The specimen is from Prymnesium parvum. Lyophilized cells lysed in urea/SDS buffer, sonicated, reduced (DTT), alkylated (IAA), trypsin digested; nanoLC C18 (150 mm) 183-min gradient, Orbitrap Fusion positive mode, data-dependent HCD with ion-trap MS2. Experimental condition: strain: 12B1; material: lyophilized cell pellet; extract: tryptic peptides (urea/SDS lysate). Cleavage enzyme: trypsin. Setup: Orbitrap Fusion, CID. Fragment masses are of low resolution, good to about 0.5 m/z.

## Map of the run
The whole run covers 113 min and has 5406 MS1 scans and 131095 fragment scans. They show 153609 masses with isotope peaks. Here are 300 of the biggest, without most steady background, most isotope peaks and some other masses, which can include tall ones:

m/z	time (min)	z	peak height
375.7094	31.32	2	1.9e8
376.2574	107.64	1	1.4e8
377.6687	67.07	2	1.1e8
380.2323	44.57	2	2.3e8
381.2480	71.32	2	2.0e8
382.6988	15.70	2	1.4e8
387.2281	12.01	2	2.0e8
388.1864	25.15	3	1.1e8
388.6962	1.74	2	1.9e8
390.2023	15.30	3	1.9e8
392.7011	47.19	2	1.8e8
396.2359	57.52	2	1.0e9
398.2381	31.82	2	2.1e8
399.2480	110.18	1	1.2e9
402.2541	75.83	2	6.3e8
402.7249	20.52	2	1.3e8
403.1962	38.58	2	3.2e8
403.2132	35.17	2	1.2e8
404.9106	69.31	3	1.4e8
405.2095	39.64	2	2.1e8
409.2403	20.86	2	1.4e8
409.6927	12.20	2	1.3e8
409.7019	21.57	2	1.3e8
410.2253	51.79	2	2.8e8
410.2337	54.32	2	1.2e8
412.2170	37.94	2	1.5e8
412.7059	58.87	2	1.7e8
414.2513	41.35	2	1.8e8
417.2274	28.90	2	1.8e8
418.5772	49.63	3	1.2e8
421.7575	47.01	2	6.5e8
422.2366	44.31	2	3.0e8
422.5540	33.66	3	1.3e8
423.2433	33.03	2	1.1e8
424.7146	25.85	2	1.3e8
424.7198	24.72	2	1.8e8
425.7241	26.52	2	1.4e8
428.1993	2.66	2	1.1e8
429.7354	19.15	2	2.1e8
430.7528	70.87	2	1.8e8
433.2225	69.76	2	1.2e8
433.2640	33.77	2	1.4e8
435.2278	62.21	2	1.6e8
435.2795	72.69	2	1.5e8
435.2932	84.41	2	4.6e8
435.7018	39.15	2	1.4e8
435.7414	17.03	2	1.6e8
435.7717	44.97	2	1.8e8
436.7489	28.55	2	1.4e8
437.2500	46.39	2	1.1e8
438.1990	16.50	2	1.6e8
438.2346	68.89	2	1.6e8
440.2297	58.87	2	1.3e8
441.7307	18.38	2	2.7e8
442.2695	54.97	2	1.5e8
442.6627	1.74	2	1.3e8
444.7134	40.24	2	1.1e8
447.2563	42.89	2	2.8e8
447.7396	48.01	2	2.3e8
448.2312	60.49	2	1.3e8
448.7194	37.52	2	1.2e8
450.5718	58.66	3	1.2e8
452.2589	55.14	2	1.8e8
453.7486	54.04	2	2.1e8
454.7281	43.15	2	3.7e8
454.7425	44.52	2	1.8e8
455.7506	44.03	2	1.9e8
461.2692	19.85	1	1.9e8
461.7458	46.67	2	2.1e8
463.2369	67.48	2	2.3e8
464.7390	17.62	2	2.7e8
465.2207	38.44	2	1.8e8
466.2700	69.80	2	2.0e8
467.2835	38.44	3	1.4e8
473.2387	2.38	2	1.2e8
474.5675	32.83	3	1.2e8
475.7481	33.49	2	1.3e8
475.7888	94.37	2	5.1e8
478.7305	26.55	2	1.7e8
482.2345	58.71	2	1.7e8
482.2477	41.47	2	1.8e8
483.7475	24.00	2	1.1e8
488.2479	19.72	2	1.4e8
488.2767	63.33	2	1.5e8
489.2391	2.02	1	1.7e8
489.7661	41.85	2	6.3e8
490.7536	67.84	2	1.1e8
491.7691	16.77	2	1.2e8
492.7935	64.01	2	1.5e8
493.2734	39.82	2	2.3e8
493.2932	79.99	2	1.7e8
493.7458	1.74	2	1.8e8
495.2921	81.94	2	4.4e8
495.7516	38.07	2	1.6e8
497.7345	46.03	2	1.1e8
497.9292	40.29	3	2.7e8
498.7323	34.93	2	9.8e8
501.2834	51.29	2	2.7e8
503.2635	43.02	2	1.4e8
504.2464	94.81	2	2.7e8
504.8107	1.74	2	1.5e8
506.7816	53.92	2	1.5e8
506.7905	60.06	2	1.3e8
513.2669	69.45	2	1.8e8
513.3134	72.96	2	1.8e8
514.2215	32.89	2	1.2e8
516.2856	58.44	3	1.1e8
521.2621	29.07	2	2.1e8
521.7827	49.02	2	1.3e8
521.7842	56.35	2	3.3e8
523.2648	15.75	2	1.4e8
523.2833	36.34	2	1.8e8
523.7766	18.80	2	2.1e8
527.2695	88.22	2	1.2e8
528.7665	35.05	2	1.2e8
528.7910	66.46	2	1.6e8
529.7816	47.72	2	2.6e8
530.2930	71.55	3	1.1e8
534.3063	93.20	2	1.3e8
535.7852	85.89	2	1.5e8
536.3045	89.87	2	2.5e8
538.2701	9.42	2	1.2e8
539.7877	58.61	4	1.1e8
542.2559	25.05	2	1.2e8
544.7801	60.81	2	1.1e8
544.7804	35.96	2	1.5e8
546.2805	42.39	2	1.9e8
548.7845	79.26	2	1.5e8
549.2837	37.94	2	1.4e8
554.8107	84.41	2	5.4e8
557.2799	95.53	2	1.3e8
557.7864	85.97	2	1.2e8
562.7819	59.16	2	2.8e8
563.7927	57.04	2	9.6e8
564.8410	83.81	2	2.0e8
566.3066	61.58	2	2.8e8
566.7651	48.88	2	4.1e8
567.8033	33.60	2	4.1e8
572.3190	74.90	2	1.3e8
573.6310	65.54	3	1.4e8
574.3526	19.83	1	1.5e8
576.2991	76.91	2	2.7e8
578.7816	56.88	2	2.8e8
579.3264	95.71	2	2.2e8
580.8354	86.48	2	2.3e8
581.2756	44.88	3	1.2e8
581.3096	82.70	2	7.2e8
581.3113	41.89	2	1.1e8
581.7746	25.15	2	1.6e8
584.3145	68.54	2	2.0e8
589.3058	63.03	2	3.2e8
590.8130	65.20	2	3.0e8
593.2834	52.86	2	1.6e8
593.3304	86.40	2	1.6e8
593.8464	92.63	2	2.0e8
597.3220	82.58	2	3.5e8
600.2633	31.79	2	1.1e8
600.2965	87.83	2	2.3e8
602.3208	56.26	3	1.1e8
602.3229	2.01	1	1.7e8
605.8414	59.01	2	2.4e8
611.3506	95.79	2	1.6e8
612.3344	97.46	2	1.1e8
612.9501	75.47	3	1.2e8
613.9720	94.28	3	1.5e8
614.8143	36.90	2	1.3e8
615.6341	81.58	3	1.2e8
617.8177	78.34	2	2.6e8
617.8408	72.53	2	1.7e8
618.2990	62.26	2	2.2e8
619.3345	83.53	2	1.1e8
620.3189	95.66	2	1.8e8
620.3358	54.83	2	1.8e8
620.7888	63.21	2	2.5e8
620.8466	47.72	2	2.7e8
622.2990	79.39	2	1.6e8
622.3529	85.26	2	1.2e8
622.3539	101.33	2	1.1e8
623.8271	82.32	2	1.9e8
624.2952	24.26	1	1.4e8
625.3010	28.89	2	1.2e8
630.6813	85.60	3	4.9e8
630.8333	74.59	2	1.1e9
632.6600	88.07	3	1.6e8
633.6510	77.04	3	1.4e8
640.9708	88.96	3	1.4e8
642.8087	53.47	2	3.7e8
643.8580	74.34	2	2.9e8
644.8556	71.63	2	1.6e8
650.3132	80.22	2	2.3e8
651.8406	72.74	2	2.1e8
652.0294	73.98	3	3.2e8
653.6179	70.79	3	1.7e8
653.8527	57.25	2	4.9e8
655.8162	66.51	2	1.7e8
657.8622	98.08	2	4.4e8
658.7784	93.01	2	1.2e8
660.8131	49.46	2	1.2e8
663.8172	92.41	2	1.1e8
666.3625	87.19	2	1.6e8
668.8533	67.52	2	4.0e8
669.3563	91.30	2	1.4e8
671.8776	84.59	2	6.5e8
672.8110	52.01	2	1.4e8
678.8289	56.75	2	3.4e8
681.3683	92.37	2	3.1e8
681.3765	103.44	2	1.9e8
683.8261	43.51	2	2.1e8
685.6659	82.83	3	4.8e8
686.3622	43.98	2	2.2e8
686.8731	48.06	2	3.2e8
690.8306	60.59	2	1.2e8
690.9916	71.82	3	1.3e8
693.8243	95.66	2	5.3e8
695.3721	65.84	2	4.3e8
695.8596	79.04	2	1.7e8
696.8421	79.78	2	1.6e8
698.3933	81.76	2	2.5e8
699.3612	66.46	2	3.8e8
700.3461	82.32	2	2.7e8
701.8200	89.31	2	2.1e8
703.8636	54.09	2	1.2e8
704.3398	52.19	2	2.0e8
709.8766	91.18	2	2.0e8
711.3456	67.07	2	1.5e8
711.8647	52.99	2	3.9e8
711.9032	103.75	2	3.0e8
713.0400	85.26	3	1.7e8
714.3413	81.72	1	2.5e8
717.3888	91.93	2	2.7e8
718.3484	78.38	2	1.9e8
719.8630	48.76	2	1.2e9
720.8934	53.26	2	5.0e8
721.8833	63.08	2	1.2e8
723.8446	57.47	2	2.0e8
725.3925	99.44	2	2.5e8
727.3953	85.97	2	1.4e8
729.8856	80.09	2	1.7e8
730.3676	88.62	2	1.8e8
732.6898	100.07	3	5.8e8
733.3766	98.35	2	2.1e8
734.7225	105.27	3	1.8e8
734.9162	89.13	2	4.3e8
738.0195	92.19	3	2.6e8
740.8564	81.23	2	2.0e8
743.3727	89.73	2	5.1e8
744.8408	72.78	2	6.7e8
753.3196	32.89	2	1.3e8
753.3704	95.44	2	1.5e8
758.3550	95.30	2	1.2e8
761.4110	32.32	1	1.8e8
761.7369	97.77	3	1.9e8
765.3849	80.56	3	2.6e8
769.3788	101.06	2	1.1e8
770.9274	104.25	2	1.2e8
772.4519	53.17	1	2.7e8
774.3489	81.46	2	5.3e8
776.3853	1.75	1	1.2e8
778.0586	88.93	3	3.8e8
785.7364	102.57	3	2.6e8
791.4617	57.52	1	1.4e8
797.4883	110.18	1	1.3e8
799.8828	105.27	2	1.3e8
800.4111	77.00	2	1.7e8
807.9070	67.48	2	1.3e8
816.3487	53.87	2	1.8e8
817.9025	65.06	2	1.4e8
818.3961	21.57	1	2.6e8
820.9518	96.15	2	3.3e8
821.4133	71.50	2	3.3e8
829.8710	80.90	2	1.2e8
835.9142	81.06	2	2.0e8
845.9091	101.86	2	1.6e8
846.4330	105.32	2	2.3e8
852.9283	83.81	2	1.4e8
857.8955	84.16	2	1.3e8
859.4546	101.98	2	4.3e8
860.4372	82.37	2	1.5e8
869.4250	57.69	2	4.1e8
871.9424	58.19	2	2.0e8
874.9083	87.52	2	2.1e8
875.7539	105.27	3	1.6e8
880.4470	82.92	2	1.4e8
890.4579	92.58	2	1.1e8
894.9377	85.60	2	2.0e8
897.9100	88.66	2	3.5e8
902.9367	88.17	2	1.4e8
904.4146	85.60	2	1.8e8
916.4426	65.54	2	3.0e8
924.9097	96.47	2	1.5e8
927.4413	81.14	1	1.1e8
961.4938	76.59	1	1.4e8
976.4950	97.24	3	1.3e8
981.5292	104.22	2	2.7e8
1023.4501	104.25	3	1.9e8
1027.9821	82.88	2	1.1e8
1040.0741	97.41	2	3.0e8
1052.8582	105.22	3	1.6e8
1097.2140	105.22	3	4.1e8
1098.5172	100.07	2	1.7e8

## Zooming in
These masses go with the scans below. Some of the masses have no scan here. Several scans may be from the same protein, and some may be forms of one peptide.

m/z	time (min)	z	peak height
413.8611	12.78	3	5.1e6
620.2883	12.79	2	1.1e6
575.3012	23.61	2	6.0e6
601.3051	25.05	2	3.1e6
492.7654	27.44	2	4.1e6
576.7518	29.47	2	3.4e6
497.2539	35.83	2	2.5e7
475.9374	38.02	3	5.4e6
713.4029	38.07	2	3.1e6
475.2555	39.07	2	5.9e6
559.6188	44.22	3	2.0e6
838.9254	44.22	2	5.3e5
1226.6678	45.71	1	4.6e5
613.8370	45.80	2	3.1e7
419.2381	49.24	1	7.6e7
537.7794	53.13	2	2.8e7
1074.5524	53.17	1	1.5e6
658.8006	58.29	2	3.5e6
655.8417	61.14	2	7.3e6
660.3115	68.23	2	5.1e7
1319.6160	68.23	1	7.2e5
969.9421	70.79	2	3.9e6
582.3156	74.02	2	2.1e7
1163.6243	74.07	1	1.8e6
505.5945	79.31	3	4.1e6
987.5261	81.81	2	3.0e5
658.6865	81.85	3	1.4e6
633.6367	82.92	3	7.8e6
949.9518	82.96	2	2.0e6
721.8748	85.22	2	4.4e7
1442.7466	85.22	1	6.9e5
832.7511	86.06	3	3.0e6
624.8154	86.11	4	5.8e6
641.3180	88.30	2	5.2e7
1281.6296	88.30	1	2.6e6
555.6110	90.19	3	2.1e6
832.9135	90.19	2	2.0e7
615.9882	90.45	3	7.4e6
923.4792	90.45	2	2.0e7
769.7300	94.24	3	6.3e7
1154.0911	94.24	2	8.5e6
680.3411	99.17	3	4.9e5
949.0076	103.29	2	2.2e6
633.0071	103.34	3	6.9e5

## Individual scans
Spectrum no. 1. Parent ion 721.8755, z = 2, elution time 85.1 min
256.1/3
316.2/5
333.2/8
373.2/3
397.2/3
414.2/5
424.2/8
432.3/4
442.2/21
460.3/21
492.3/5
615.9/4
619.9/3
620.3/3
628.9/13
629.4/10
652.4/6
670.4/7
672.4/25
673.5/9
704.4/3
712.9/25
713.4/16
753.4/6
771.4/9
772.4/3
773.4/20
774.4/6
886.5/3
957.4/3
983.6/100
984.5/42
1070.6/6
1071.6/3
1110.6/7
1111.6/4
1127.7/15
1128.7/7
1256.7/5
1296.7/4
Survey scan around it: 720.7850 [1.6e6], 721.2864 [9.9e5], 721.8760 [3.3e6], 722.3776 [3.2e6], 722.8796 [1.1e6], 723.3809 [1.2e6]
Possible identities: {"SVEGSPITPEIWK": "confident"}
Protein: Uncharacterized protein (AB1Y20_016722, A0AB34IBW7)
Labelled peaks:
mz,ion
333.2,y2
373.2,b4
432.3,a5
442.2,b5-H2O
460.3,b5
492.3,y8²⁺
619.9,y11-H2O²⁺
628.9,y11²⁺
652.4,b7-H2O
670.4,b7
672.4,y5
673.5,y5 iso1
712.9,prec-H2O²⁺
753.4,b8-H2O
771.4,b8
772.4,b8 iso1
773.4,y6
774.4,y6 iso1
886.5,y7
983.6,y8
984.5,y8 iso1
1070.6,y9
1071.6,y9 iso1
1110.6,b11
1111.6,b11 iso1
1127.7,y10
1128.7,y10 iso1
1256.7,y11
1296.7,b12

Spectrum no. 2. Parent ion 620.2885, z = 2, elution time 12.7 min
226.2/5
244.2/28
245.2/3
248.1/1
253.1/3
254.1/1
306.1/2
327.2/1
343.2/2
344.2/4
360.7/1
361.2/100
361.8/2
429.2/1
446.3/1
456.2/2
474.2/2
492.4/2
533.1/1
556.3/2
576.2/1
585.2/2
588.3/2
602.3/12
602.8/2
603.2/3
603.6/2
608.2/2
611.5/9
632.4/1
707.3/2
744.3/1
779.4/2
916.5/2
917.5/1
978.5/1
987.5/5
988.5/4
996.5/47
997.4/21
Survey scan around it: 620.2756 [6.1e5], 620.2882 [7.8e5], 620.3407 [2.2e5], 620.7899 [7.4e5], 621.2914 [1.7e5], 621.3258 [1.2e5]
Possible identities: {"HDAHFVSSDPK": "confident"}
Protein: Coronin (AB1Y20_001373, A0AB34KBU8)
Labelled peaks:
mz,ion
226.2,y2-H2O
244.2,y2
253.1,b2
611.5,prec-H2O²⁺
707.3,b6
779.4,y7
916.5,y8
917.5,y8 iso1
987.5,y9
988.5,y9 iso1
996.5,b9
997.4,b9 iso1

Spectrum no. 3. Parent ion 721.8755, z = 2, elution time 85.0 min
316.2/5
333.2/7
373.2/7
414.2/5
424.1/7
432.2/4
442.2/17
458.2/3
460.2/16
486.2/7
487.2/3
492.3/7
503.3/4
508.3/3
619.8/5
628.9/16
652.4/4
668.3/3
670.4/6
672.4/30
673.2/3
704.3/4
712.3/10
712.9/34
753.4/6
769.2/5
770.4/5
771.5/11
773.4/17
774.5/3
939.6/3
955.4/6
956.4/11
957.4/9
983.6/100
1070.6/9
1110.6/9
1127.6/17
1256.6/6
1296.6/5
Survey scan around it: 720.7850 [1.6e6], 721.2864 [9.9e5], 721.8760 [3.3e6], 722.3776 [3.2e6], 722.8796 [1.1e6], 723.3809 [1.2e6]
The same precursor as scan 1 and at about the same time. The peaks in common include that scan's y5, y6, y8, y8²⁺, y9, y10, y11 and y11²⁺.
Possible identities: {"SVEGSPITPEIWK": "confident"}
Protein: Uncharacterized protein (AB1Y20_016722, A0AB34IBW7)
Labelled peaks:
mz,ion
333.2,y2
373.2,b4
432.2,a5
442.2,b5-H2O
460.2,b5
492.3,y8²⁺
628.9,y11²⁺
652.4,b7-H2O
670.4,b7
672.4,y5
712.9,prec-H2O²⁺
753.4,b8-H2O
771.5,b8
773.4,y6
774.5,y6 iso1
983.6,y8
1070.6,y9
1110.6,b11
1127.6,y10
1256.6,y11
1296.6,b12

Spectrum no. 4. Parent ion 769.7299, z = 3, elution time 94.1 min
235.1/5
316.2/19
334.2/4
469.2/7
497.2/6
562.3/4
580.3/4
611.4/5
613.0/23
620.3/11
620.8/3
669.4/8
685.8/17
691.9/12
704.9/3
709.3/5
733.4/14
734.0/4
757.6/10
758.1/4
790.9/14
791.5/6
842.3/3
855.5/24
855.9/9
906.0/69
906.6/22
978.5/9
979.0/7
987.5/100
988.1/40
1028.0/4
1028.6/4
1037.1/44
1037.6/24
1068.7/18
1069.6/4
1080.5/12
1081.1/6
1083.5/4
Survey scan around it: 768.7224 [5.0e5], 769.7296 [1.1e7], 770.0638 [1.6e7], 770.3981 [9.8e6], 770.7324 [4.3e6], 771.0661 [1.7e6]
Possible identities: {"FSVYTEDGAIRPVDAVLETPK": "confident"}
Protein: Uncharacterized protein (AB1Y20_016722, A0AB34IBW7)
Labelled peaks:
mz,ion
235.1,b2
316.2,b3-H2O
334.2,b3
497.2,b4
580.3,b5-H2O
611.4,b11-H2O²⁺
613.0,y11²⁺
620.3,b11²⁺
691.9,y19³⁺
704.9,y13²⁺
733.4,y14²⁺
757.6,y7
790.9,y15²⁺
842.3,b7
855.9,y16²⁺
906.0,y17²⁺
978.5,y18-H2O²⁺
987.5,y18²⁺
1037.1,y19²⁺
1068.7,y10
1069.6,y10 iso1
1080.5,y20²⁺
1083.5,b10

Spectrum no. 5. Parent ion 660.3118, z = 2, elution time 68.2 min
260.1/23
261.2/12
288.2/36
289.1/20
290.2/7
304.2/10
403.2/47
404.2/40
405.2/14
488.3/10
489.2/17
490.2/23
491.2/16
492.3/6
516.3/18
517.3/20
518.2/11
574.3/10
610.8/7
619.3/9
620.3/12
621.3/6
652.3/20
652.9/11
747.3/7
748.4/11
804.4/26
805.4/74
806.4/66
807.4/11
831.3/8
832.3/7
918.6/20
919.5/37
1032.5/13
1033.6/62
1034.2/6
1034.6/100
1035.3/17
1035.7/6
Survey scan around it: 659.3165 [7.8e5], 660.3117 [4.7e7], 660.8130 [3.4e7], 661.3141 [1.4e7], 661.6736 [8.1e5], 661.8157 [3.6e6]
Possible identities: {"TWDIGQESVER": "confident"}
Protein: Uncharacterized protein (AB1Y20_016722, A0AB34IBW7)
Labelled peaks:
mz,ion
260.1,a2
288.2,b2
304.2,y2
403.2,b3 or y3
488.3,a4
490.2,y4
516.3,b4
619.3,y5
652.3,prec-NH3²⁺
747.3,y6
804.4,y7
1032.5,y9

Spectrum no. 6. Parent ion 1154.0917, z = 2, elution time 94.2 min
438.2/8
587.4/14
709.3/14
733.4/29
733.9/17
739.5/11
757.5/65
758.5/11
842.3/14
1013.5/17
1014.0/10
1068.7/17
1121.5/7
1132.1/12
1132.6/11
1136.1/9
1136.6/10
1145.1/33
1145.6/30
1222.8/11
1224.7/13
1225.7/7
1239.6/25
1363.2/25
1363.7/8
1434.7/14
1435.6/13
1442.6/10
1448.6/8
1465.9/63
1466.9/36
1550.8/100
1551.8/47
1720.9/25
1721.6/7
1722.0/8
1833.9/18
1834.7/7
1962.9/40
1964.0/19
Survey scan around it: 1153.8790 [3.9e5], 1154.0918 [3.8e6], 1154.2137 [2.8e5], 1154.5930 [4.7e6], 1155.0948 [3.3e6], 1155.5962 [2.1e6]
Same neutral mass as scan 4, in a different charge state and at about the same time. The peaks in common include that scan's b7, y7, y10 and y14²⁺.
Possible identities: {"FSVYTEDGAIRPVDAVLETPK": "probable"}
Protein: Uncharacterized protein (AB1Y20_016722, A0AB34IBW7)
Labelled peaks:
mz,ion
587.4,y5
709.3,b6-H2O
733.4,y14²⁺
739.5,y7-H2O
757.5,y7
758.5,y7 iso1
842.3,b7
1068.7,y10
1145.1,prec-H2O²⁺
1224.7,y11
1225.7,y11 iso1
1239.6,b11
1465.9,y14
1466.9,y14 iso1
1550.8,b14
1551.8,b14 iso1
1720.9,b16
1833.9,b17
1834.7,b17 iso1
1962.9,b18
1964.0,b18 iso1

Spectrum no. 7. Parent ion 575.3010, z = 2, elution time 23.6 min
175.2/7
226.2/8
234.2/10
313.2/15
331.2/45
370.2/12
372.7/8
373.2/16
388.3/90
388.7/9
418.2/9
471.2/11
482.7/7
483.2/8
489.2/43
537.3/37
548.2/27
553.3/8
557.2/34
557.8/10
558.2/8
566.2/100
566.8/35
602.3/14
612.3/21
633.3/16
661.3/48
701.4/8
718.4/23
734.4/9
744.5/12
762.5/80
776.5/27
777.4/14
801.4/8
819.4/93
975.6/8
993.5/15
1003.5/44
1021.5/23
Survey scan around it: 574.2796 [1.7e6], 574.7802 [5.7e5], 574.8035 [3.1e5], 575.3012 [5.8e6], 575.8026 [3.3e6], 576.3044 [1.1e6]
Possible identities: {"RGGYNLTGPSK": "confident"}
Protein: Coronin (AB1Y20_001373, A0AB34KBU8)
Labelled peaks:
mz,ion
234.2,y2
313.2,y3-H2O
331.2,y3
370.2,y4-H2O
372.7,b7-H2O²⁺
388.3,y4
471.2,y5-H2O
489.2,y5
548.2,b5
566.2,prec-H2O²⁺
602.3,y6
633.3,a6
661.3,b6
734.4,a7
744.5,b7-H2O
762.5,b7
801.4,b8-H2O
819.4,b8
993.5,y10
1003.5,b10

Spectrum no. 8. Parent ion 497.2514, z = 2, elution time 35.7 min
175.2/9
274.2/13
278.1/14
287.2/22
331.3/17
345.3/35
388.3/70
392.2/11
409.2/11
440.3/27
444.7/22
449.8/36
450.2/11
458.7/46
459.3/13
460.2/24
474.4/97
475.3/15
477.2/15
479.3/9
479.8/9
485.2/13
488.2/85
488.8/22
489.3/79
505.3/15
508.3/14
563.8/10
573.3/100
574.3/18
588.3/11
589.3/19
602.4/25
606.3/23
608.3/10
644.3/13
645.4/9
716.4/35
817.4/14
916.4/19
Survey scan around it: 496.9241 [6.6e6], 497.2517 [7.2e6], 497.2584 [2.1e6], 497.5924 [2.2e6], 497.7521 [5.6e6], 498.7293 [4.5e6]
Against scan 7, this peptide measures about 156.10 Da lighter. Shared peaks include that scan's y3, y4, y5 and y6. Shifted by that mass: scan 7's b5 to 392.2 (b4 here), b6 to 505.3 (b5 here), b7 to 606.3 (b6 here).
Possible identities: {"GGYNLTGPSK": "confident"}
Protein: Coronin (AB1Y20_001373, A0AB34KBU8)
Labelled peaks:
mz,ion
278.1,b3
331.3,y3
388.3,y4
392.2,b4
440.3,y8²⁺
488.2,prec-H2O²⁺
489.3,y5
505.3,b5
588.3,b6-H2O
589.3,b6-NH3
602.4,y6
606.3,b6
716.4,y7

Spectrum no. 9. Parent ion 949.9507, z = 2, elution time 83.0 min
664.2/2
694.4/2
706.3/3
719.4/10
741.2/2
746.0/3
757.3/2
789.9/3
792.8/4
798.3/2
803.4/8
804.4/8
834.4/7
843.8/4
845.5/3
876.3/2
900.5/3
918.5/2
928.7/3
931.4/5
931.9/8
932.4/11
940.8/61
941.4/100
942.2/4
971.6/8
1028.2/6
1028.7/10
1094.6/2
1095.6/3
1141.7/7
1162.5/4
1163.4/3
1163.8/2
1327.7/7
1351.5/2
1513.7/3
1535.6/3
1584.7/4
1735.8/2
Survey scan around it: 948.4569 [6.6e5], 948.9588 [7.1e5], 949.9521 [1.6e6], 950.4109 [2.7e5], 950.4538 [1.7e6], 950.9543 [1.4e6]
Possible identities: {"QWAGEGELGHDGMIASLK": "confident"}
Protein: Coronin (AB1Y20_001373, A0AB34KBU8)
Labelled peaks:
mz,ion
719.4,y7
741.2,b7-NH3
757.3,y15²⁺
792.8,y16²⁺
834.4,y8
900.5,a9
941.4,prec-H2O²⁺
971.6,y9
1028.7,y10
1141.7,y11
1162.5,b11-H2O
1327.7,y13
1351.5,b13-NH3
1513.7,y15
1535.6,b15-NH3
1584.7,y16
1735.8,b17-NH3

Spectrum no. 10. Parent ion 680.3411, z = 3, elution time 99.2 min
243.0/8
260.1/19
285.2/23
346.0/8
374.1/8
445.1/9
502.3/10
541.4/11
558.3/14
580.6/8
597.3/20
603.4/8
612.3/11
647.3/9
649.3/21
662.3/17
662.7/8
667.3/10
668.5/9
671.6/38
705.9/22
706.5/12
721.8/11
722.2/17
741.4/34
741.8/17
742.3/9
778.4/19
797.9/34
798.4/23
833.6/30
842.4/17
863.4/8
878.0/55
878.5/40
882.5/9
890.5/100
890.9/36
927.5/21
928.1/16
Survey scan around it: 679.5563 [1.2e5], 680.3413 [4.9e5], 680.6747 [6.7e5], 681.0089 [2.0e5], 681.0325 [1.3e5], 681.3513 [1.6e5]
Possible identities: {"VC[+57.0215]NALALLQC[+57.0215]VASHPETR": "probable"}
Protein: CCR4-NOT transcription complex subunit 9 (AB1Y20_008372, A0AB34ISW6)
Labelled peaks:
mz,ion
260.1,b2
346.0,a3
374.1,b3
445.1,b4
502.3,y4
558.3,b5
612.3,b6-NH3
649.3,y11²⁺
705.9,y12²⁺
741.4,y13²⁺
797.9,y14²⁺
833.6,y15²⁺
878.5,y8-H2O
882.5,b16²⁺
890.5,y16²⁺

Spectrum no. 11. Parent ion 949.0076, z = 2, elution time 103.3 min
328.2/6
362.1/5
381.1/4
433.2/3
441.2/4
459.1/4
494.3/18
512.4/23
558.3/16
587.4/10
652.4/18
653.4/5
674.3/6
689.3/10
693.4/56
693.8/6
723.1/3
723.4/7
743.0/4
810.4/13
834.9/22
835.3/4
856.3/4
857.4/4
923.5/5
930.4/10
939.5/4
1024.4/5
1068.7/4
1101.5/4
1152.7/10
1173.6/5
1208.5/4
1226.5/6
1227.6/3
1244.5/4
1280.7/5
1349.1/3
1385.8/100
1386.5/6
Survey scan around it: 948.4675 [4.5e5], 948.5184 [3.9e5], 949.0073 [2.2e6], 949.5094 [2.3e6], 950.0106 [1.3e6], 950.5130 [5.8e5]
Possible identities: {"LDPSVPPQLYLGLAGSGGR": "probable"}
Protein: Enoyl reductase (ER) domain-containing protein (AB1Y20_000093, A0AB34K769)
Labelled peaks:
mz,ion
433.2,y5
494.3,b5-H2O
512.4,b5
587.4,y12-H2O²⁺
674.3,y8
693.4,y14²⁺
743.0,y15²⁺
834.9,y17²⁺
930.4,b9-NH3
1173.6,y12-H2O
1280.7,b12
1385.8,y14

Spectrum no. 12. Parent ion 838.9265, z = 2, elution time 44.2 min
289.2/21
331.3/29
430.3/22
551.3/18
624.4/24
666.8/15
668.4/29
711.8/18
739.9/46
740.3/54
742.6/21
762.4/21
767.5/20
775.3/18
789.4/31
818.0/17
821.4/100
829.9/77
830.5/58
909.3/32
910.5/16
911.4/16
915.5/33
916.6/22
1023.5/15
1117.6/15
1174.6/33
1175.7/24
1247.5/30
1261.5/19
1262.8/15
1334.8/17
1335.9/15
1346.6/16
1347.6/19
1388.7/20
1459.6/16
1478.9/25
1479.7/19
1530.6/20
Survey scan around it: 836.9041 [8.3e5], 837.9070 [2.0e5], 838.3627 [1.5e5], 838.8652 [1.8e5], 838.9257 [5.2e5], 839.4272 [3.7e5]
Possible identities: {"VVGSC[+57.0215]GSDEKVEVLAK": "confident"}
Protein: Enoyl reductase (ER) domain-containing protein (AB1Y20_000093, A0AB34K769)
Labelled peaks:
mz,ion
331.3,y3
430.3,y4
624.4,b12²⁺
711.8,y13²⁺
740.3,y14²⁺
762.4,b8
789.4,y15²⁺
829.9,prec-H2O²⁺
915.5,y8
916.6,y8 iso1
1117.6,y10
1174.6,y11
1175.7,y11 iso1
1247.5,b12
1334.8,y12
1335.9,y12 iso1
1346.6,b13
1459.6,b14
1478.9,y14
1479.7,y14 iso1
1530.6,b15

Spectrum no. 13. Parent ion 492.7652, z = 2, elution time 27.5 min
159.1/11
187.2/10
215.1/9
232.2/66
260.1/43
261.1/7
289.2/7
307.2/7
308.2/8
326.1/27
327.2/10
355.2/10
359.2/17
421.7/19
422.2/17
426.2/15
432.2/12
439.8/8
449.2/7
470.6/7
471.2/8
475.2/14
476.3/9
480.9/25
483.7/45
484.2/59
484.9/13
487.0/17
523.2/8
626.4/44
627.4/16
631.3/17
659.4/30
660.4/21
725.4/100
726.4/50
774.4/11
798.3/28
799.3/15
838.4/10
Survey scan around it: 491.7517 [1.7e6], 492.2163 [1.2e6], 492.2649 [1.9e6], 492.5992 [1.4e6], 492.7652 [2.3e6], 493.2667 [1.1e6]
Possible identities: {"C[+57.0215]VVSLHAAK": "confident"}
Protein: Coronin (AB1Y20_001373, A0AB34KBU8)
Labelled peaks:
mz,ion
232.2,a2
260.1,b2
289.2,y3
359.2,b3
426.2,y4
484.2,prec-H2O²⁺
626.4,y6
627.4,y6 iso1
725.4,y7
726.4,y7 iso1
838.4,b8

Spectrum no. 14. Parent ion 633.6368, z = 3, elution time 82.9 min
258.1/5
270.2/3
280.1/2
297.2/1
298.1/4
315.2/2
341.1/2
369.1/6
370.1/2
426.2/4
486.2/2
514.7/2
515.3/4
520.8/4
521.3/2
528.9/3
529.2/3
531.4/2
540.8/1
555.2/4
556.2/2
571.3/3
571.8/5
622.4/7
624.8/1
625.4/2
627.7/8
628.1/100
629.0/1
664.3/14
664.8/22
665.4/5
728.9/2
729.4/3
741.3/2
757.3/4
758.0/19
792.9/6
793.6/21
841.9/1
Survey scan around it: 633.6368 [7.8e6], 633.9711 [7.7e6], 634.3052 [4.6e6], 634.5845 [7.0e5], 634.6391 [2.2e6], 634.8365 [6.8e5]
Possible identities: {"QWAGEGELGHDGMIASLK": "confident"}
Protein: Coronin (AB1Y20_001373, A0AB34KBU8)
Labelled peaks:
mz,ion
298.1,b2-NH3
369.1,b3-NH3
370.1,b3-NH3 iso1
426.2,b4-NH3
555.2,b5-NH3
556.2,b5-NH3 iso1
571.3,y11²⁺
664.8,y13²⁺
757.3,y15²⁺
792.9,y16²⁺

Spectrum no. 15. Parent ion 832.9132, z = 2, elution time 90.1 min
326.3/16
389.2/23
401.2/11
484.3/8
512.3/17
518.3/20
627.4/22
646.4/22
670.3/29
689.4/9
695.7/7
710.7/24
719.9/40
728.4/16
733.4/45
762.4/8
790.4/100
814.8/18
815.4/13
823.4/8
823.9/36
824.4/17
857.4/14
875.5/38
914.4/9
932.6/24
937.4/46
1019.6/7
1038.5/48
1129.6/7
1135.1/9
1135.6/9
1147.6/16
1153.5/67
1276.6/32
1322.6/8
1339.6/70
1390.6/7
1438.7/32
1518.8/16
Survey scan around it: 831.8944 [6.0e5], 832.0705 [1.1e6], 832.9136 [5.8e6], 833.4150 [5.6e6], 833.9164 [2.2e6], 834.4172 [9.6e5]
Possible identities: {"IIVWDTFGSQENQK": "confident"}
Protein: Coronin (AB1Y20_001373, A0AB34KBU8)
Labelled peaks:
mz,ion
326.3,b3
389.2,y3
484.3,a4
512.3,b4
518.3,y4
627.4,b5
646.4,y5
670.3,y11²⁺
719.9,y12²⁺
728.4,b6
733.4,y6
790.4,y7
823.9,prec-H2O²⁺
857.4,b7-H2O
875.5,b7
914.4,b8-H2O
932.6,b8
937.4,y8
1019.6,b9
1038.5,y9
1129.6,b10-H2O
1135.6,y10-H2O
1147.6,b10
1153.5,y10
1276.6,b11
1322.6,y11-NH3
1339.6,y11
1390.6,b12
1438.7,y12
1518.8,b13

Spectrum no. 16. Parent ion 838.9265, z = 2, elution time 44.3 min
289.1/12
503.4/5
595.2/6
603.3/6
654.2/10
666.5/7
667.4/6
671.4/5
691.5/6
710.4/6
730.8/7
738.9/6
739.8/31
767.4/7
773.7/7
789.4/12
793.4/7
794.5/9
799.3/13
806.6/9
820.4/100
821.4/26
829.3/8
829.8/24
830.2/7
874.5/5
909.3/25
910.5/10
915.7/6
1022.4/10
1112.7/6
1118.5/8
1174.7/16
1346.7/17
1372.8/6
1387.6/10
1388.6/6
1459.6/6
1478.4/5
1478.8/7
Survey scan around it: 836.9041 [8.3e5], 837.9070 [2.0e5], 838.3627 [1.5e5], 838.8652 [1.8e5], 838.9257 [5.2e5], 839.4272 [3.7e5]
Same precursor as scan 12 and at about the same time. The peaks in common include that scan's b13, b14, y8, y11, y14 and y15²⁺.
Possible identities: {"VVGSC[+57.0215]GSDEKVEVLAK": "confident"}
Protein: Enoyl reductase (ER) domain-containing protein (AB1Y20_000093, A0AB34K769)
Labelled peaks:
mz,ion
503.4,b5
739.8,y14²⁺
789.4,y15²⁺
829.8,prec-H2O²⁺
915.7,y8
1118.5,b11
1174.7,y11
1346.7,b13
1459.6,b14
1478.8,y14

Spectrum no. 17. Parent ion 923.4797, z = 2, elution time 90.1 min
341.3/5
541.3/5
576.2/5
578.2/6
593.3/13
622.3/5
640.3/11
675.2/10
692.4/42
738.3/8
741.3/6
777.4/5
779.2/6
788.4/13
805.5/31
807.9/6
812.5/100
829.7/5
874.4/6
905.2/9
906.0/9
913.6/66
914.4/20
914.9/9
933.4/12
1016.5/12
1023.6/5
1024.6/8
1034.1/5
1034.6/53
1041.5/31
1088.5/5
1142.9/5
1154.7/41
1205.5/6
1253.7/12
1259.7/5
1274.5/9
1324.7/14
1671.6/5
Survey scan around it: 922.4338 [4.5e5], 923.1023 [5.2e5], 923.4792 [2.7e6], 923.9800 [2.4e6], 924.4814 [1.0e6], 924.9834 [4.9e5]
Possible identities: {"NPFYAVIQTPGANNAIR": "confident"}
Protein: Uncharacterized protein (AB1Y20_016722, A0AB34IBW7)
Labelled peaks:
mz,ion
576.2,b5-NH3
593.3,b5
640.3,y6-H2O
692.4,b6
777.4,a7
788.4,b7-NH3
805.5,b7
812.5,y8
913.6,y9
933.4,b8
1016.5,b9-H2O
1023.6,y10-H2O
1024.6,y10-NH3
1034.6,b9
1041.5,y10
1154.7,y11
1253.7,y12
1259.7,b12
1324.7,y13

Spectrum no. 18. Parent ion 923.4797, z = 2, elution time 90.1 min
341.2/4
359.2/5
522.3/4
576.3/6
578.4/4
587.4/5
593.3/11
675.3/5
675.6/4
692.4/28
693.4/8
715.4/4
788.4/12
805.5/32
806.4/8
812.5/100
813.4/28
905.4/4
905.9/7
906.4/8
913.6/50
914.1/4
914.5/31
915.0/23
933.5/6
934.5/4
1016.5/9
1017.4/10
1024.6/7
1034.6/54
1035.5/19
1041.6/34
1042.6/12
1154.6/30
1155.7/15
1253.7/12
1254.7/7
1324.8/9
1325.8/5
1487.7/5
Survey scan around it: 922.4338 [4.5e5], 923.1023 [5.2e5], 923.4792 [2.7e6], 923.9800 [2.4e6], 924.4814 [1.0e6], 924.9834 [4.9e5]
The same precursor as scan 17 and at about the same time. Shared peaks include scan 17's b8, b9, y8, y9, y10, y11, y12 and y13.
Possible identities: {"NPFYAVIQTPGANNAIR": "confident"}
Protein: Uncharacterized protein (AB1Y20_016722, A0AB34IBW7)
Labelled peaks:
mz,ion
341.2,b3-H2O
359.2,b3
522.3,b4
576.3,b5-NH3
587.4,y5
593.3,b5
675.3,b6-NH3
692.4,b6
693.4,b6 iso1
715.4,y7
788.4,b7-NH3
805.5,b7
806.4,b7 iso1
812.5,y8
813.4,y8 iso1
905.4,a8
913.6,y9
933.5,b8
934.5,b8 iso1
1016.5,b9-H2O
1017.4,b9-NH3
1024.6,y10-NH3
1034.6,b9
1035.5,b9 iso1
1041.6,y10
1042.6,y10 iso1
1154.6,y11
1155.7,y11 iso1
1253.7,y12
1254.7,y12 iso1
1324.8,y13
1325.8,y13 iso1

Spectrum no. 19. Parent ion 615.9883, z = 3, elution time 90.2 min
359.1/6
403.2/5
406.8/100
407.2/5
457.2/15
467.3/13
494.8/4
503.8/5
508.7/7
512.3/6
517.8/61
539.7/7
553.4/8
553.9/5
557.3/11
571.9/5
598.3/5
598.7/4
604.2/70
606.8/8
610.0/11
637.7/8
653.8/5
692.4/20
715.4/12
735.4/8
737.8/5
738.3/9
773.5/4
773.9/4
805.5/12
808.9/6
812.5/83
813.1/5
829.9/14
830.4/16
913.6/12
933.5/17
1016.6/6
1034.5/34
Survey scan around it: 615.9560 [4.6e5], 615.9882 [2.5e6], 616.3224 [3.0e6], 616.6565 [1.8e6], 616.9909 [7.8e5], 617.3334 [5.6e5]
The same neutral mass as scan 17, at another charge and at about the same time. Recurring here: that scan's b6, b7, b8, b9, y8 and y9.
Possible identities: {"NPFYAVIQTPGANNAIR": "probable"}
Protein: Uncharacterized protein (AB1Y20_016722, A0AB34IBW7)
Labelled peaks:
mz,ion
406.8,y8²⁺
457.2,y9²⁺
467.3,b8²⁺
512.3,y10-H2O²⁺
517.8,b9²⁺
557.3,b10-H2O²⁺
610.0,prec-H2O³⁺
692.4,b6
715.4,y7
805.5,b7
808.9,y15-H2O²⁺
812.5,y8
913.6,y9
933.5,b8
1016.6,b9-H2O
1034.5,b9

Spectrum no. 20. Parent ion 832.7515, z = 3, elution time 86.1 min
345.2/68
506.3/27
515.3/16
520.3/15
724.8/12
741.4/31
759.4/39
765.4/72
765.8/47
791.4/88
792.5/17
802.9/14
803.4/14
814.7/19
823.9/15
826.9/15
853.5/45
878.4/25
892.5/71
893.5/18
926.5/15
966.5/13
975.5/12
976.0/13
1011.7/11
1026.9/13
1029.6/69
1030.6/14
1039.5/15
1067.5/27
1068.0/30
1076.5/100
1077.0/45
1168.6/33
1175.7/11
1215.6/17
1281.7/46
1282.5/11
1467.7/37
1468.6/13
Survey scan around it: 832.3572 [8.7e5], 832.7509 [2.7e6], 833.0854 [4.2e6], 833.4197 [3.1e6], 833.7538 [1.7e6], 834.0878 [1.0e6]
Possible identities: {"SDGRPIDANIELWHTPSYVPTK": "confident"}
Protein: Uncharacterized protein (AB1Y20_016722, A0AB34IBW7)
Labelled peaks:
mz,ion
345.2,y3
515.3,y9²⁺
520.3,b10²⁺
741.4,b7
765.4,y20³⁺
791.4,y7
792.5,y7 iso1
802.9,b14²⁺
826.9,prec-H2O³⁺
853.5,b15²⁺
878.4,y15²⁺
892.5,y8
893.5,y8 iso1
926.5,b9
1026.9,b18²⁺
1029.6,y9
1030.6,y9 iso1
1039.5,b10
1067.5,b19-H2O²⁺
1076.5,b19²⁺
1168.6,b11
1175.7,b21²⁺
1215.6,y10
1281.7,b12
1282.5,b12 iso1
1467.7,b13
1468.6,b13 iso1

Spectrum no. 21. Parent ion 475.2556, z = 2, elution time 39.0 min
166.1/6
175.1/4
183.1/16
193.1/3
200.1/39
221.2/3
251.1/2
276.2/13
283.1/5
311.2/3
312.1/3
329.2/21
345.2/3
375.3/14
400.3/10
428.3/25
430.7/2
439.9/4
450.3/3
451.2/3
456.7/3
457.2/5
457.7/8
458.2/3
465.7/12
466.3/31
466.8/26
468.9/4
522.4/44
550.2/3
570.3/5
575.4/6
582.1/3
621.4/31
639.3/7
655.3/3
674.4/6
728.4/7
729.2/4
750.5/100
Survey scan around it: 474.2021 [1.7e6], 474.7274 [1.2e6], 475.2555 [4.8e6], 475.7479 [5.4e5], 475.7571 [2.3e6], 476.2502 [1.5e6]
Possible identities: {"AQEVFVTR": "confident"}
Protein: Enoyl reductase (ER) domain-containing protein (AB1Y20_000093, A0AB34K769)
Labelled peaks:
mz,ion
175.1,y1
183.1,b2-NH3
200.1,b2
276.2,y2
329.2,b3
375.3,y3
400.3,a4
428.3,b4
439.9,y7²⁺
466.3,prec-H2O²⁺
522.4,y4
575.4,b5
621.4,y5
674.4,b6
750.5,y6

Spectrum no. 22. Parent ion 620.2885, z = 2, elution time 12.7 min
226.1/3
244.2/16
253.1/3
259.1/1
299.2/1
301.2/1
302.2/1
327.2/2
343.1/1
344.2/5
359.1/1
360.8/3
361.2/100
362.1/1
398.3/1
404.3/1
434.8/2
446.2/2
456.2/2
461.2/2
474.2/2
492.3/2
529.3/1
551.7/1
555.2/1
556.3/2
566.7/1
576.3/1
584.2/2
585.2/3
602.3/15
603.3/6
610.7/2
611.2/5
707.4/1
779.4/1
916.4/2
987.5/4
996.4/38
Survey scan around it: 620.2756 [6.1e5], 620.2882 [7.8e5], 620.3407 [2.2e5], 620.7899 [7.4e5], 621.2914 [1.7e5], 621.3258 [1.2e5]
Same precursor as scan 2 and at about the same time. The peaks in common include that scan's b2, b6, b9, y2 and y9.
Possible identities: {"HDAHFVSSDPK": "confident"}
Protein: Coronin (AB1Y20_001373, A0AB34KBU8)
Labelled peaks:
mz,ion
226.1,y2-H2O
244.2,y2
253.1,b2
446.2,y4
611.2,prec-H2O²⁺
707.4,b6
987.5,y9
996.4,b9

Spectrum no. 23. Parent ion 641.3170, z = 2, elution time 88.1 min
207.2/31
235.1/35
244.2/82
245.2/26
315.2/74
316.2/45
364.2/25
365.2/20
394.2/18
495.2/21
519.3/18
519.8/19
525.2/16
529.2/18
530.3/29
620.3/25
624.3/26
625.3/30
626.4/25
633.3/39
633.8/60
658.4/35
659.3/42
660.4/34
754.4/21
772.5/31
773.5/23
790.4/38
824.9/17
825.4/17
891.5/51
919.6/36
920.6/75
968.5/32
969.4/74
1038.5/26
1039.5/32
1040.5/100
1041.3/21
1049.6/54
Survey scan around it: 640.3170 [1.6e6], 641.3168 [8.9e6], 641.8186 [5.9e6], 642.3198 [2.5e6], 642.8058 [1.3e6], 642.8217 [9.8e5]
Possible identities: {"AYEFLEDVAPK": "confident"}
Protein: Uncharacterized protein (AB1Y20_016722, A0AB34IBW7)
Labelled peaks:
mz,ion
207.2,a2
235.1,b2
244.2,y2
315.2,y3
364.2,b3
529.2,y5
624.3,b5
633.3,prec-NH3²⁺
658.4,y6
754.4,y7-NH3
1038.5,b9

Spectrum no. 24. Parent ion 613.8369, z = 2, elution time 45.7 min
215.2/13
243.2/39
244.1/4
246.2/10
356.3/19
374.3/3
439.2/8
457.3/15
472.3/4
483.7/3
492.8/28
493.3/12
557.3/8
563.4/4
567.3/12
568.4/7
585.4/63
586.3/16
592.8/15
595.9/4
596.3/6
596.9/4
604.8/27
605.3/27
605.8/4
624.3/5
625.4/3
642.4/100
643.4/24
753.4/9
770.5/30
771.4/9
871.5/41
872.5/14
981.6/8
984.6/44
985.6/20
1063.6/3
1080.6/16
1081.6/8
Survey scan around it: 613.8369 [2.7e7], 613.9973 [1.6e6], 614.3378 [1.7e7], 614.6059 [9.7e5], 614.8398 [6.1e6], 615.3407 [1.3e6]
Possible identities: {"IELTQGPNQVK": "confident"}
Protein: Uncharacterized protein (AB1Y20_016722, A0AB34IBW7)
Labelled peaks:
mz,ion
215.2,a2
243.2,b2
246.2,y2
356.3,b3
374.3,y3
439.2,b4-H2O
457.3,b4
492.8,y9²⁺
557.3,y10²⁺ or a5
567.3,b5-H2O
585.4,y5
586.3,y5 iso1
604.8,prec-H2O²⁺
642.4,y6
643.4,y6 iso1
753.4,y7-NH3
770.5,y7
771.4,y7 iso1
871.5,y8
872.5,y8 iso1
981.6,b9
984.6,y9
985.6,y9 iso1
1063.6,b10-NH3
1080.6,b10
1081.6,b10 iso1

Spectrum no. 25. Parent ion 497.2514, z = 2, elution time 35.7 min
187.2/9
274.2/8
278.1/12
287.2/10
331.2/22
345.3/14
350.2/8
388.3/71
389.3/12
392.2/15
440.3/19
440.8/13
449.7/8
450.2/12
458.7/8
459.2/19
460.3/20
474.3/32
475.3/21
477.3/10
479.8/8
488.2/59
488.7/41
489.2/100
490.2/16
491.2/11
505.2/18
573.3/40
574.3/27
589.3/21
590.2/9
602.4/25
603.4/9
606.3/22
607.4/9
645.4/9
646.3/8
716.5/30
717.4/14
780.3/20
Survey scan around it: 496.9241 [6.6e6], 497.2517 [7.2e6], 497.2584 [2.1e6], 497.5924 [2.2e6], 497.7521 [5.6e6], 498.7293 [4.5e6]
Same precursor as scan 8 and at about the same time. Shared peaks include that scan's b5, b6, y3, y4, y5, y6, y7 and y8²⁺.
Possible identities: {"GGYNLTGPSK": "confident"}
Protein: Coronin (AB1Y20_001373, A0AB34KBU8)
Labelled peaks:
mz,ion
278.1,b3
331.2,y3
388.3,y4
389.3,y4 iso1
392.2,b4
440.3,y8²⁺
477.3,a5
488.2,prec-H2O²⁺
489.2,y5
490.2,y5 iso1
505.2,b5
589.3,b6-NH3
590.2,b6-NH3 iso1
602.4,y6
603.4,y6 iso1
606.3,b6
607.4,b6 iso1
645.4,b7-H2O
716.5,y7
717.4,y7 iso1

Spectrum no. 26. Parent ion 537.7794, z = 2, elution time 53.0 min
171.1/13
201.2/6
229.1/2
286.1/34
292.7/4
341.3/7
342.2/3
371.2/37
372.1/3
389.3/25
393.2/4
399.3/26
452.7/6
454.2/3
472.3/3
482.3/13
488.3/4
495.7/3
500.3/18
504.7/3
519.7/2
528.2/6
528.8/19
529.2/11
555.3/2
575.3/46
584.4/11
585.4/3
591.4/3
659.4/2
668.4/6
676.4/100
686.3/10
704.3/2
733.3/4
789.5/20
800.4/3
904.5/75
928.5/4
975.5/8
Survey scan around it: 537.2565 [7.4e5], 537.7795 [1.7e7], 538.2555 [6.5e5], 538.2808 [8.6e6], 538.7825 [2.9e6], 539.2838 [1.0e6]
Possible identities: {"VADITWNQK": "confident"}
Protein: Coronin (AB1Y20_001373, A0AB34KBU8)
Labelled peaks:
mz,ion
171.1,b2
286.1,b3
371.2,y3-H2O
389.3,y3
399.3,b4
452.7,y7²⁺
472.3,a5
482.3,b5-H2O
488.3,y8²⁺
500.3,b5
528.8,prec-H2O²⁺
575.3,y4
659.4,y5-NH3
668.4,b6-H2O
676.4,y5
686.3,b6
789.5,y6
800.4,b7
904.5,y7
928.5,b8
975.5,y8

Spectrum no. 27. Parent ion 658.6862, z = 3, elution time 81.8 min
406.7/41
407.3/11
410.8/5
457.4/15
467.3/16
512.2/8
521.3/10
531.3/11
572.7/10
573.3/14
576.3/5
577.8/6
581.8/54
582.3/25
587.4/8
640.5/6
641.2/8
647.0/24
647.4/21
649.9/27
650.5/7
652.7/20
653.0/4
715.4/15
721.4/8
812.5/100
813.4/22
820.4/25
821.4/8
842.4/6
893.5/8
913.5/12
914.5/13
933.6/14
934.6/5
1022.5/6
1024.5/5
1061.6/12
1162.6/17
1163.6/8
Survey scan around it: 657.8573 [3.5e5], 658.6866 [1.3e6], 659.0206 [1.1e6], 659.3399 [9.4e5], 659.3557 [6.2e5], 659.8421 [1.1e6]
Against scan 17, this peptide measures about 128.09 Da heavier. Recurring here: scan 17's y8 and y9. Shifted by that mass: scan 17's b5 to 721.4 (b6 here), b6 to 820.4 (b7 here), b7 to 933.6 (b8 here), b8 to 1061.6 (b9 here), b9 to 1162.6 (b10 here).
Possible identities: {"KNPFYAVIQTPGANNAIR": "probable"}
Protein: Uncharacterized protein (AB1Y20_016722, A0AB34IBW7)
Labelled peaks:
mz,ion
406.7,y8²⁺
410.8,b7²⁺
457.4,y9²⁺
467.3,b8²⁺
512.2,y10-H2O²⁺
521.3,y10²⁺
531.3,b9²⁺
577.8,y11²⁺
581.8,b10²⁺
587.4,y5
640.5,y6-H2O
641.2,y6-NH3
649.9,b12-H2O²⁺
652.7,prec-H2O³⁺
715.4,y7
721.4,b6
812.5,y8
813.4,y8 iso1
820.4,b7
821.4,b7 iso1
913.5,y9
914.5,y17-H2O²⁺
933.6,b8
934.6,b8 iso1
1024.5,y10-NH3
1061.6,b9
1162.6,b10
1163.6,b10 iso1

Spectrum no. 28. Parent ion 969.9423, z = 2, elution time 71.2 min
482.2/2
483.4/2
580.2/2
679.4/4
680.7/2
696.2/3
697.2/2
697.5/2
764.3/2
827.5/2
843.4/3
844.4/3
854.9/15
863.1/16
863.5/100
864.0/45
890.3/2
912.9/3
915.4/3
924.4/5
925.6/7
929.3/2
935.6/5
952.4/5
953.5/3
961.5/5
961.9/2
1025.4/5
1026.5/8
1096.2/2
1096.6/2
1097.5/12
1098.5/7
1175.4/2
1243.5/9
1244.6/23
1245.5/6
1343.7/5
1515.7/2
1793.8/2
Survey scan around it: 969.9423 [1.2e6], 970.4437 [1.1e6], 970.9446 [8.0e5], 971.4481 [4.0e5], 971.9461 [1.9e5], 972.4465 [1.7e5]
Possible identities: {"DVPNGNVFATC[+57.0215]SNDTTVK": "probable"}
Protein: Coronin (AB1Y20_001373, A0AB34KBU8)
Labelled peaks:
mz,ion
580.2,b6-NH3
679.4,b7-NH3
696.2,b7
764.3,y7
843.4,b8
863.1,y16²⁺
924.4,y8
1025.4,y9
1096.6,y10
1175.4,b11
1243.5,y11
1244.6,b12-H2O

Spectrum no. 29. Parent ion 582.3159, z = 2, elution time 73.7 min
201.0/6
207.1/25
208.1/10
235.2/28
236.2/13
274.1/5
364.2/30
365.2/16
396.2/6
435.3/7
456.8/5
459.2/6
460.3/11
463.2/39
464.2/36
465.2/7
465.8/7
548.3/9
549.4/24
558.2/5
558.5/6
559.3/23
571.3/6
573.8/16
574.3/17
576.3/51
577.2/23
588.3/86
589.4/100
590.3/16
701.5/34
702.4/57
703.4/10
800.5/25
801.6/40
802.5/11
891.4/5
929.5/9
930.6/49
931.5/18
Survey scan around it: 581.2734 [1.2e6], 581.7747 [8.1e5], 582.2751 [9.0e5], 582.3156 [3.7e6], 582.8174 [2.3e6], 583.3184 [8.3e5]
Possible identities: {"AYEVLPSLGSK": "confident"}
Protein: Coronin (AB1Y20_001373, A0AB34KBU8)
Labelled peaks:
mz,ion
207.1,a2
235.2,b2
274.1,y3-NH3
364.2,b3
435.3,a4
463.2,b4
558.2,b5-H2O
571.3,y6-NH3
576.3,b5
577.2,b5 iso1
588.3,y6
701.5,y7
800.5,y8
929.5,y9
930.6,b9
931.5,b9 iso1

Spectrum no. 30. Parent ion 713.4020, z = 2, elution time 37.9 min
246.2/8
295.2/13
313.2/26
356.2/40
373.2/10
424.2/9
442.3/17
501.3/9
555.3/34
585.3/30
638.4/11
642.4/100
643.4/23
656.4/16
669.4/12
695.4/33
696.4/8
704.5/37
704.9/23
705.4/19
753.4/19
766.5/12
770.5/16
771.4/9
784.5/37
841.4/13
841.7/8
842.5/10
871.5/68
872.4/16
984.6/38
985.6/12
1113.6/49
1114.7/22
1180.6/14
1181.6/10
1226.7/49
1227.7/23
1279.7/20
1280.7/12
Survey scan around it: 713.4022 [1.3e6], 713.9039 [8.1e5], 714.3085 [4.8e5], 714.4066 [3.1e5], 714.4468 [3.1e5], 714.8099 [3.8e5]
Compared with scan 24, this peptide measures about 199.13 Da heavier. Recurring here: that scan's y2, y5, y6, y7, y8 and y9. Shifted by that mass: scan 24's b2 to 442.3 (b4 here), b3 to 555.3 (b5 here), b4 to 656.4 (b6 here), b9 to 1180.6 (b11 here), b10 to 1279.7 (b12 here).
Possible identities: {"AKIELTQGPNQVK": "confident"}
Protein: Uncharacterized protein (AB1Y20_016722, A0AB34IBW7)
Labelled peaks:
mz,ion
246.2,y2
295.2,b3-H2O
313.2,b3
356.2,y3-H2O
424.2,b4-H2O
442.3,b4
555.3,b5
585.3,y5
638.4,b6-H2O
642.4,y6
643.4,y6 iso1
656.4,b6
704.5,prec-H2O²⁺
753.4,y7-NH3
766.5,b7-H2O
770.5,y7
771.4,y7 iso1
784.5,b7
841.4,b8
871.5,y8
872.4,y8 iso1
984.6,y9
985.6,y9 iso1
1113.6,y10
1114.7,y10 iso1
1180.6,b11
1181.6,b11 iso1
1226.7,y11
1227.7,y11 iso1
1279.7,b12
1280.7,b12 iso1

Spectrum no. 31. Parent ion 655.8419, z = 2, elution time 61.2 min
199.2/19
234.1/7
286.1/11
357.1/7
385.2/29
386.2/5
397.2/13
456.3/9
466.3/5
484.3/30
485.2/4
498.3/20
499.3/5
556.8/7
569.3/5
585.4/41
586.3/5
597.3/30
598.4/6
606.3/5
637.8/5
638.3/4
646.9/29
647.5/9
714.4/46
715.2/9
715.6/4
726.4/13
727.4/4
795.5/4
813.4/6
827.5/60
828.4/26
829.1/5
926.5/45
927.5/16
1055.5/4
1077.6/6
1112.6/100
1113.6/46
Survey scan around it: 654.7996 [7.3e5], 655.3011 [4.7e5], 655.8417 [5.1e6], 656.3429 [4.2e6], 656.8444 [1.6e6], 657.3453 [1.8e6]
Possible identities: {"VVGEVLESTYSK": "confident"}
Protein: Enoyl reductase (ER) domain-containing protein (AB1Y20_000093, A0AB34K769)
Labelled peaks:
mz,ion
199.2,b2
234.1,y2
357.1,a4
385.2,b4
386.2,b4 iso1
397.2,y3
456.3,a5
466.3,b5-H2O
484.3,b5
485.2,b5 iso1
498.3,y4
499.3,y4 iso1
556.8,y10²⁺
569.3,a6
585.4,y5
586.3,y5 iso1
597.3,b6
598.4,b6 iso1
606.3,y11²⁺
646.9,prec-H2O²⁺
714.4,y6
715.2,y6 iso1
726.4,b7
727.4,b7 iso1
795.5,b8-H2O
813.4,b8
827.5,y7
828.4,y7 iso1
926.5,y8
927.5,y8 iso1
1055.5,y9
1077.6,b10
1112.6,y10
1113.6,y10 iso1

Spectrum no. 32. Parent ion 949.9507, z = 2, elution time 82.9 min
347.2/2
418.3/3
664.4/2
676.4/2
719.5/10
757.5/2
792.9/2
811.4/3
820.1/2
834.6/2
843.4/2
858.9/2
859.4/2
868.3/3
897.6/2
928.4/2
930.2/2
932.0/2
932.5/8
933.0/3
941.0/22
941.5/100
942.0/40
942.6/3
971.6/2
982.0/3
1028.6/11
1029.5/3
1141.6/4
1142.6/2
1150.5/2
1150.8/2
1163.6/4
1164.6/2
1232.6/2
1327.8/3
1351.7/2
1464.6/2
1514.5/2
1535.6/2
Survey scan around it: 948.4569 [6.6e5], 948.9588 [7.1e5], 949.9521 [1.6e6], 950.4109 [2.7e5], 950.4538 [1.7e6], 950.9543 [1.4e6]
The same precursor as scan 9 and at about the same time. Recurring here: scan 9's y7, y8, y10, y11 and y13.
Possible identities: {"QWAGEGELGHDGMIASLK": "confident"}
Protein: Coronin (AB1Y20_001373, A0AB34KBU8)
Labelled peaks:
mz,ion
347.2,y3
418.3,y4
719.5,y7
834.6,y8
928.4,b9
941.0,prec-H2O²⁺
1028.6,y10
1029.5,y10 iso1
1141.6,y11
1142.6,y11 iso1
1163.6,b11-NH3
1164.6,b11-NH3 iso1
1327.8,y13

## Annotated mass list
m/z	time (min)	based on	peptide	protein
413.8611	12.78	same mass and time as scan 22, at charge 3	HDAHFVSSDPK	Coronin (A0AB34KBU8)
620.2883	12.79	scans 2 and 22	HDAHFVSSDPK	Coronin (A0AB34KBU8)
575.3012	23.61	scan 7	RGGYNLTGPSK	Coronin (A0AB34KBU8)
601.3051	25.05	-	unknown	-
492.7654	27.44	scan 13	C[+57.0215]VVSLHAAK	Coronin (A0AB34KBU8)
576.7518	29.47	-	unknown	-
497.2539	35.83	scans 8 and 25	GGYNLTGPSK	Coronin (A0AB34KBU8)
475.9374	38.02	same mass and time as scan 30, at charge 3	AKIELTQGPNQVK	Uncharacterized protein (A0AB34IBW7)
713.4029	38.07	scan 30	AKIELTQGPNQVK	Uncharacterized protein (A0AB34IBW7)
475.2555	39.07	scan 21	AQEVFVTR	Enoyl reductase (ER) domain-containing protein (A0AB34K769)
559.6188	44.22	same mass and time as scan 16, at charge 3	VVGSC[+57.0215]GSDEKVEVLAK	Enoyl reductase (ER) domain-containing protein (A0AB34K769)
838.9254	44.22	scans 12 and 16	VVGSC[+57.0215]GSDEKVEVLAK	Enoyl reductase (ER) domain-containing protein (A0AB34K769)
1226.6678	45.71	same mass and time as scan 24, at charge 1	IELTQGPNQVK	Uncharacterized protein (A0AB34IBW7)
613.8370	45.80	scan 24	IELTQGPNQVK	Uncharacterized protein (A0AB34IBW7)
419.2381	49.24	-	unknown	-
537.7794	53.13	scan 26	VADITWNQK	Coronin (A0AB34KBU8)
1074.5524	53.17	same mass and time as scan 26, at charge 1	VADITWNQK	Coronin (A0AB34KBU8)
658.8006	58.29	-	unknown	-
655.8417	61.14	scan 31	VVGEVLESTYSK	Enoyl reductase (ER) domain-containing protein (A0AB34K769)
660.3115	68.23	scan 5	TWDIGQESVER	Uncharacterized protein (A0AB34IBW7)
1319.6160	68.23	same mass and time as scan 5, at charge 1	TWDIGQESVER	Uncharacterized protein (A0AB34IBW7)
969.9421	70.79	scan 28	DVPNGNVFATC[+57.0215]SNDTTVK	Coronin (A0AB34KBU8)
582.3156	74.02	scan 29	AYEVLPSLGSK	Coronin (A0AB34KBU8)
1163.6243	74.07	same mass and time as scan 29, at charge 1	AYEVLPSLGSK	Coronin (A0AB34KBU8)
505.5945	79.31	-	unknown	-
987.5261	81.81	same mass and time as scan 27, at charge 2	KNPFYAVIQTPGANNAIR	Uncharacterized protein (A0AB34IBW7)
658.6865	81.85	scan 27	KNPFYAVIQTPGANNAIR	Uncharacterized protein (A0AB34IBW7)
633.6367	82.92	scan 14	QWAGEGELGHDGMIASLK	Coronin (A0AB34KBU8)
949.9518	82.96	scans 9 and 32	QWAGEGELGHDGMIASLK	Coronin (A0AB34KBU8)
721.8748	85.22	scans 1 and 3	SVEGSPITPEIWK	Uncharacterized protein (A0AB34IBW7)
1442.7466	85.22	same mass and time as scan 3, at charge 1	SVEGSPITPEIWK	Uncharacterized protein (A0AB34IBW7)
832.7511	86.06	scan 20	SDGRPIDANIELWHTPSYVPTK	Uncharacterized protein (A0AB34IBW7)
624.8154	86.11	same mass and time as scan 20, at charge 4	SDGRPIDANIELWHTPSYVPTK	Uncharacterized protein (A0AB34IBW7)
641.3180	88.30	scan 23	AYEFLEDVAPK	Uncharacterized protein (A0AB34IBW7)
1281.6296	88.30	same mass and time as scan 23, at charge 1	AYEFLEDVAPK	Uncharacterized protein (A0AB34IBW7)
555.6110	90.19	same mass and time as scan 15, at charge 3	IIVWDTFGSQENQK	Coronin (A0AB34KBU8)
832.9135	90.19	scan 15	IIVWDTFGSQENQK	Coronin (A0AB34KBU8)
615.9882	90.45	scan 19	NPFYAVIQTPGANNAIR	Uncharacterized protein (A0AB34IBW7)
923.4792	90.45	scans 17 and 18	NPFYAVIQTPGANNAIR	Uncharacterized protein (A0AB34IBW7)
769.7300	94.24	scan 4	FSVYTEDGAIRPVDAVLETPK	Uncharacterized protein (A0AB34IBW7)
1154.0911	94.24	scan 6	FSVYTEDGAIRPVDAVLETPK	Uncharacterized protein (A0AB34IBW7)
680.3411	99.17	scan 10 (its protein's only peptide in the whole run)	VC[+57.0215]NALALLQC[+57.0215]VASHPETR	CCR4-NOT transcription complex subunit 9 (A0AB34ISW6) (rests on one peptide)
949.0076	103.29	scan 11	LDPSVPPQLYLGLAGSGGR	Enoyl reductase (ER) domain-containing protein (A0AB34K769)
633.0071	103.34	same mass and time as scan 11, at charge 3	LDPSVPPQLYLGLAGSGGR	Enoyl reductase (ER) domain-containing protein (A0AB34K769)

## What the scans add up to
- Scans 1, 3, 4, 5, 6, 17, 18, 19, 20, 23, 24, 27 and 30: 9 peptides of Uncharacterized protein (AB1Y20_016722, A0AB34IBW7). These scans cover residues 35-47, 61-71, 78-120, 149-159, 191-203 and 215-232 of its 268 residues.
- Scans 2, 7, 8, 9, 13, 14, 15, 22, 25, 26, 28, 29 and 32: 9 peptides of Coronin (AB1Y20_001373, A0AB34KBU8). These scans cover residues 15-34, 95-105, 147-164, 211-228, 238-246, 314-327 and 332-342 of its 384 residues.
- Scans 11, 12, 16, 21 and 31: 4 peptides of Enoyl reductase (ER) domain-containing protein (AB1Y20_000093, A0AB34K769). These scans cover residues 18-25, 84-95, 125-143 and 185-200 of its 347 residues.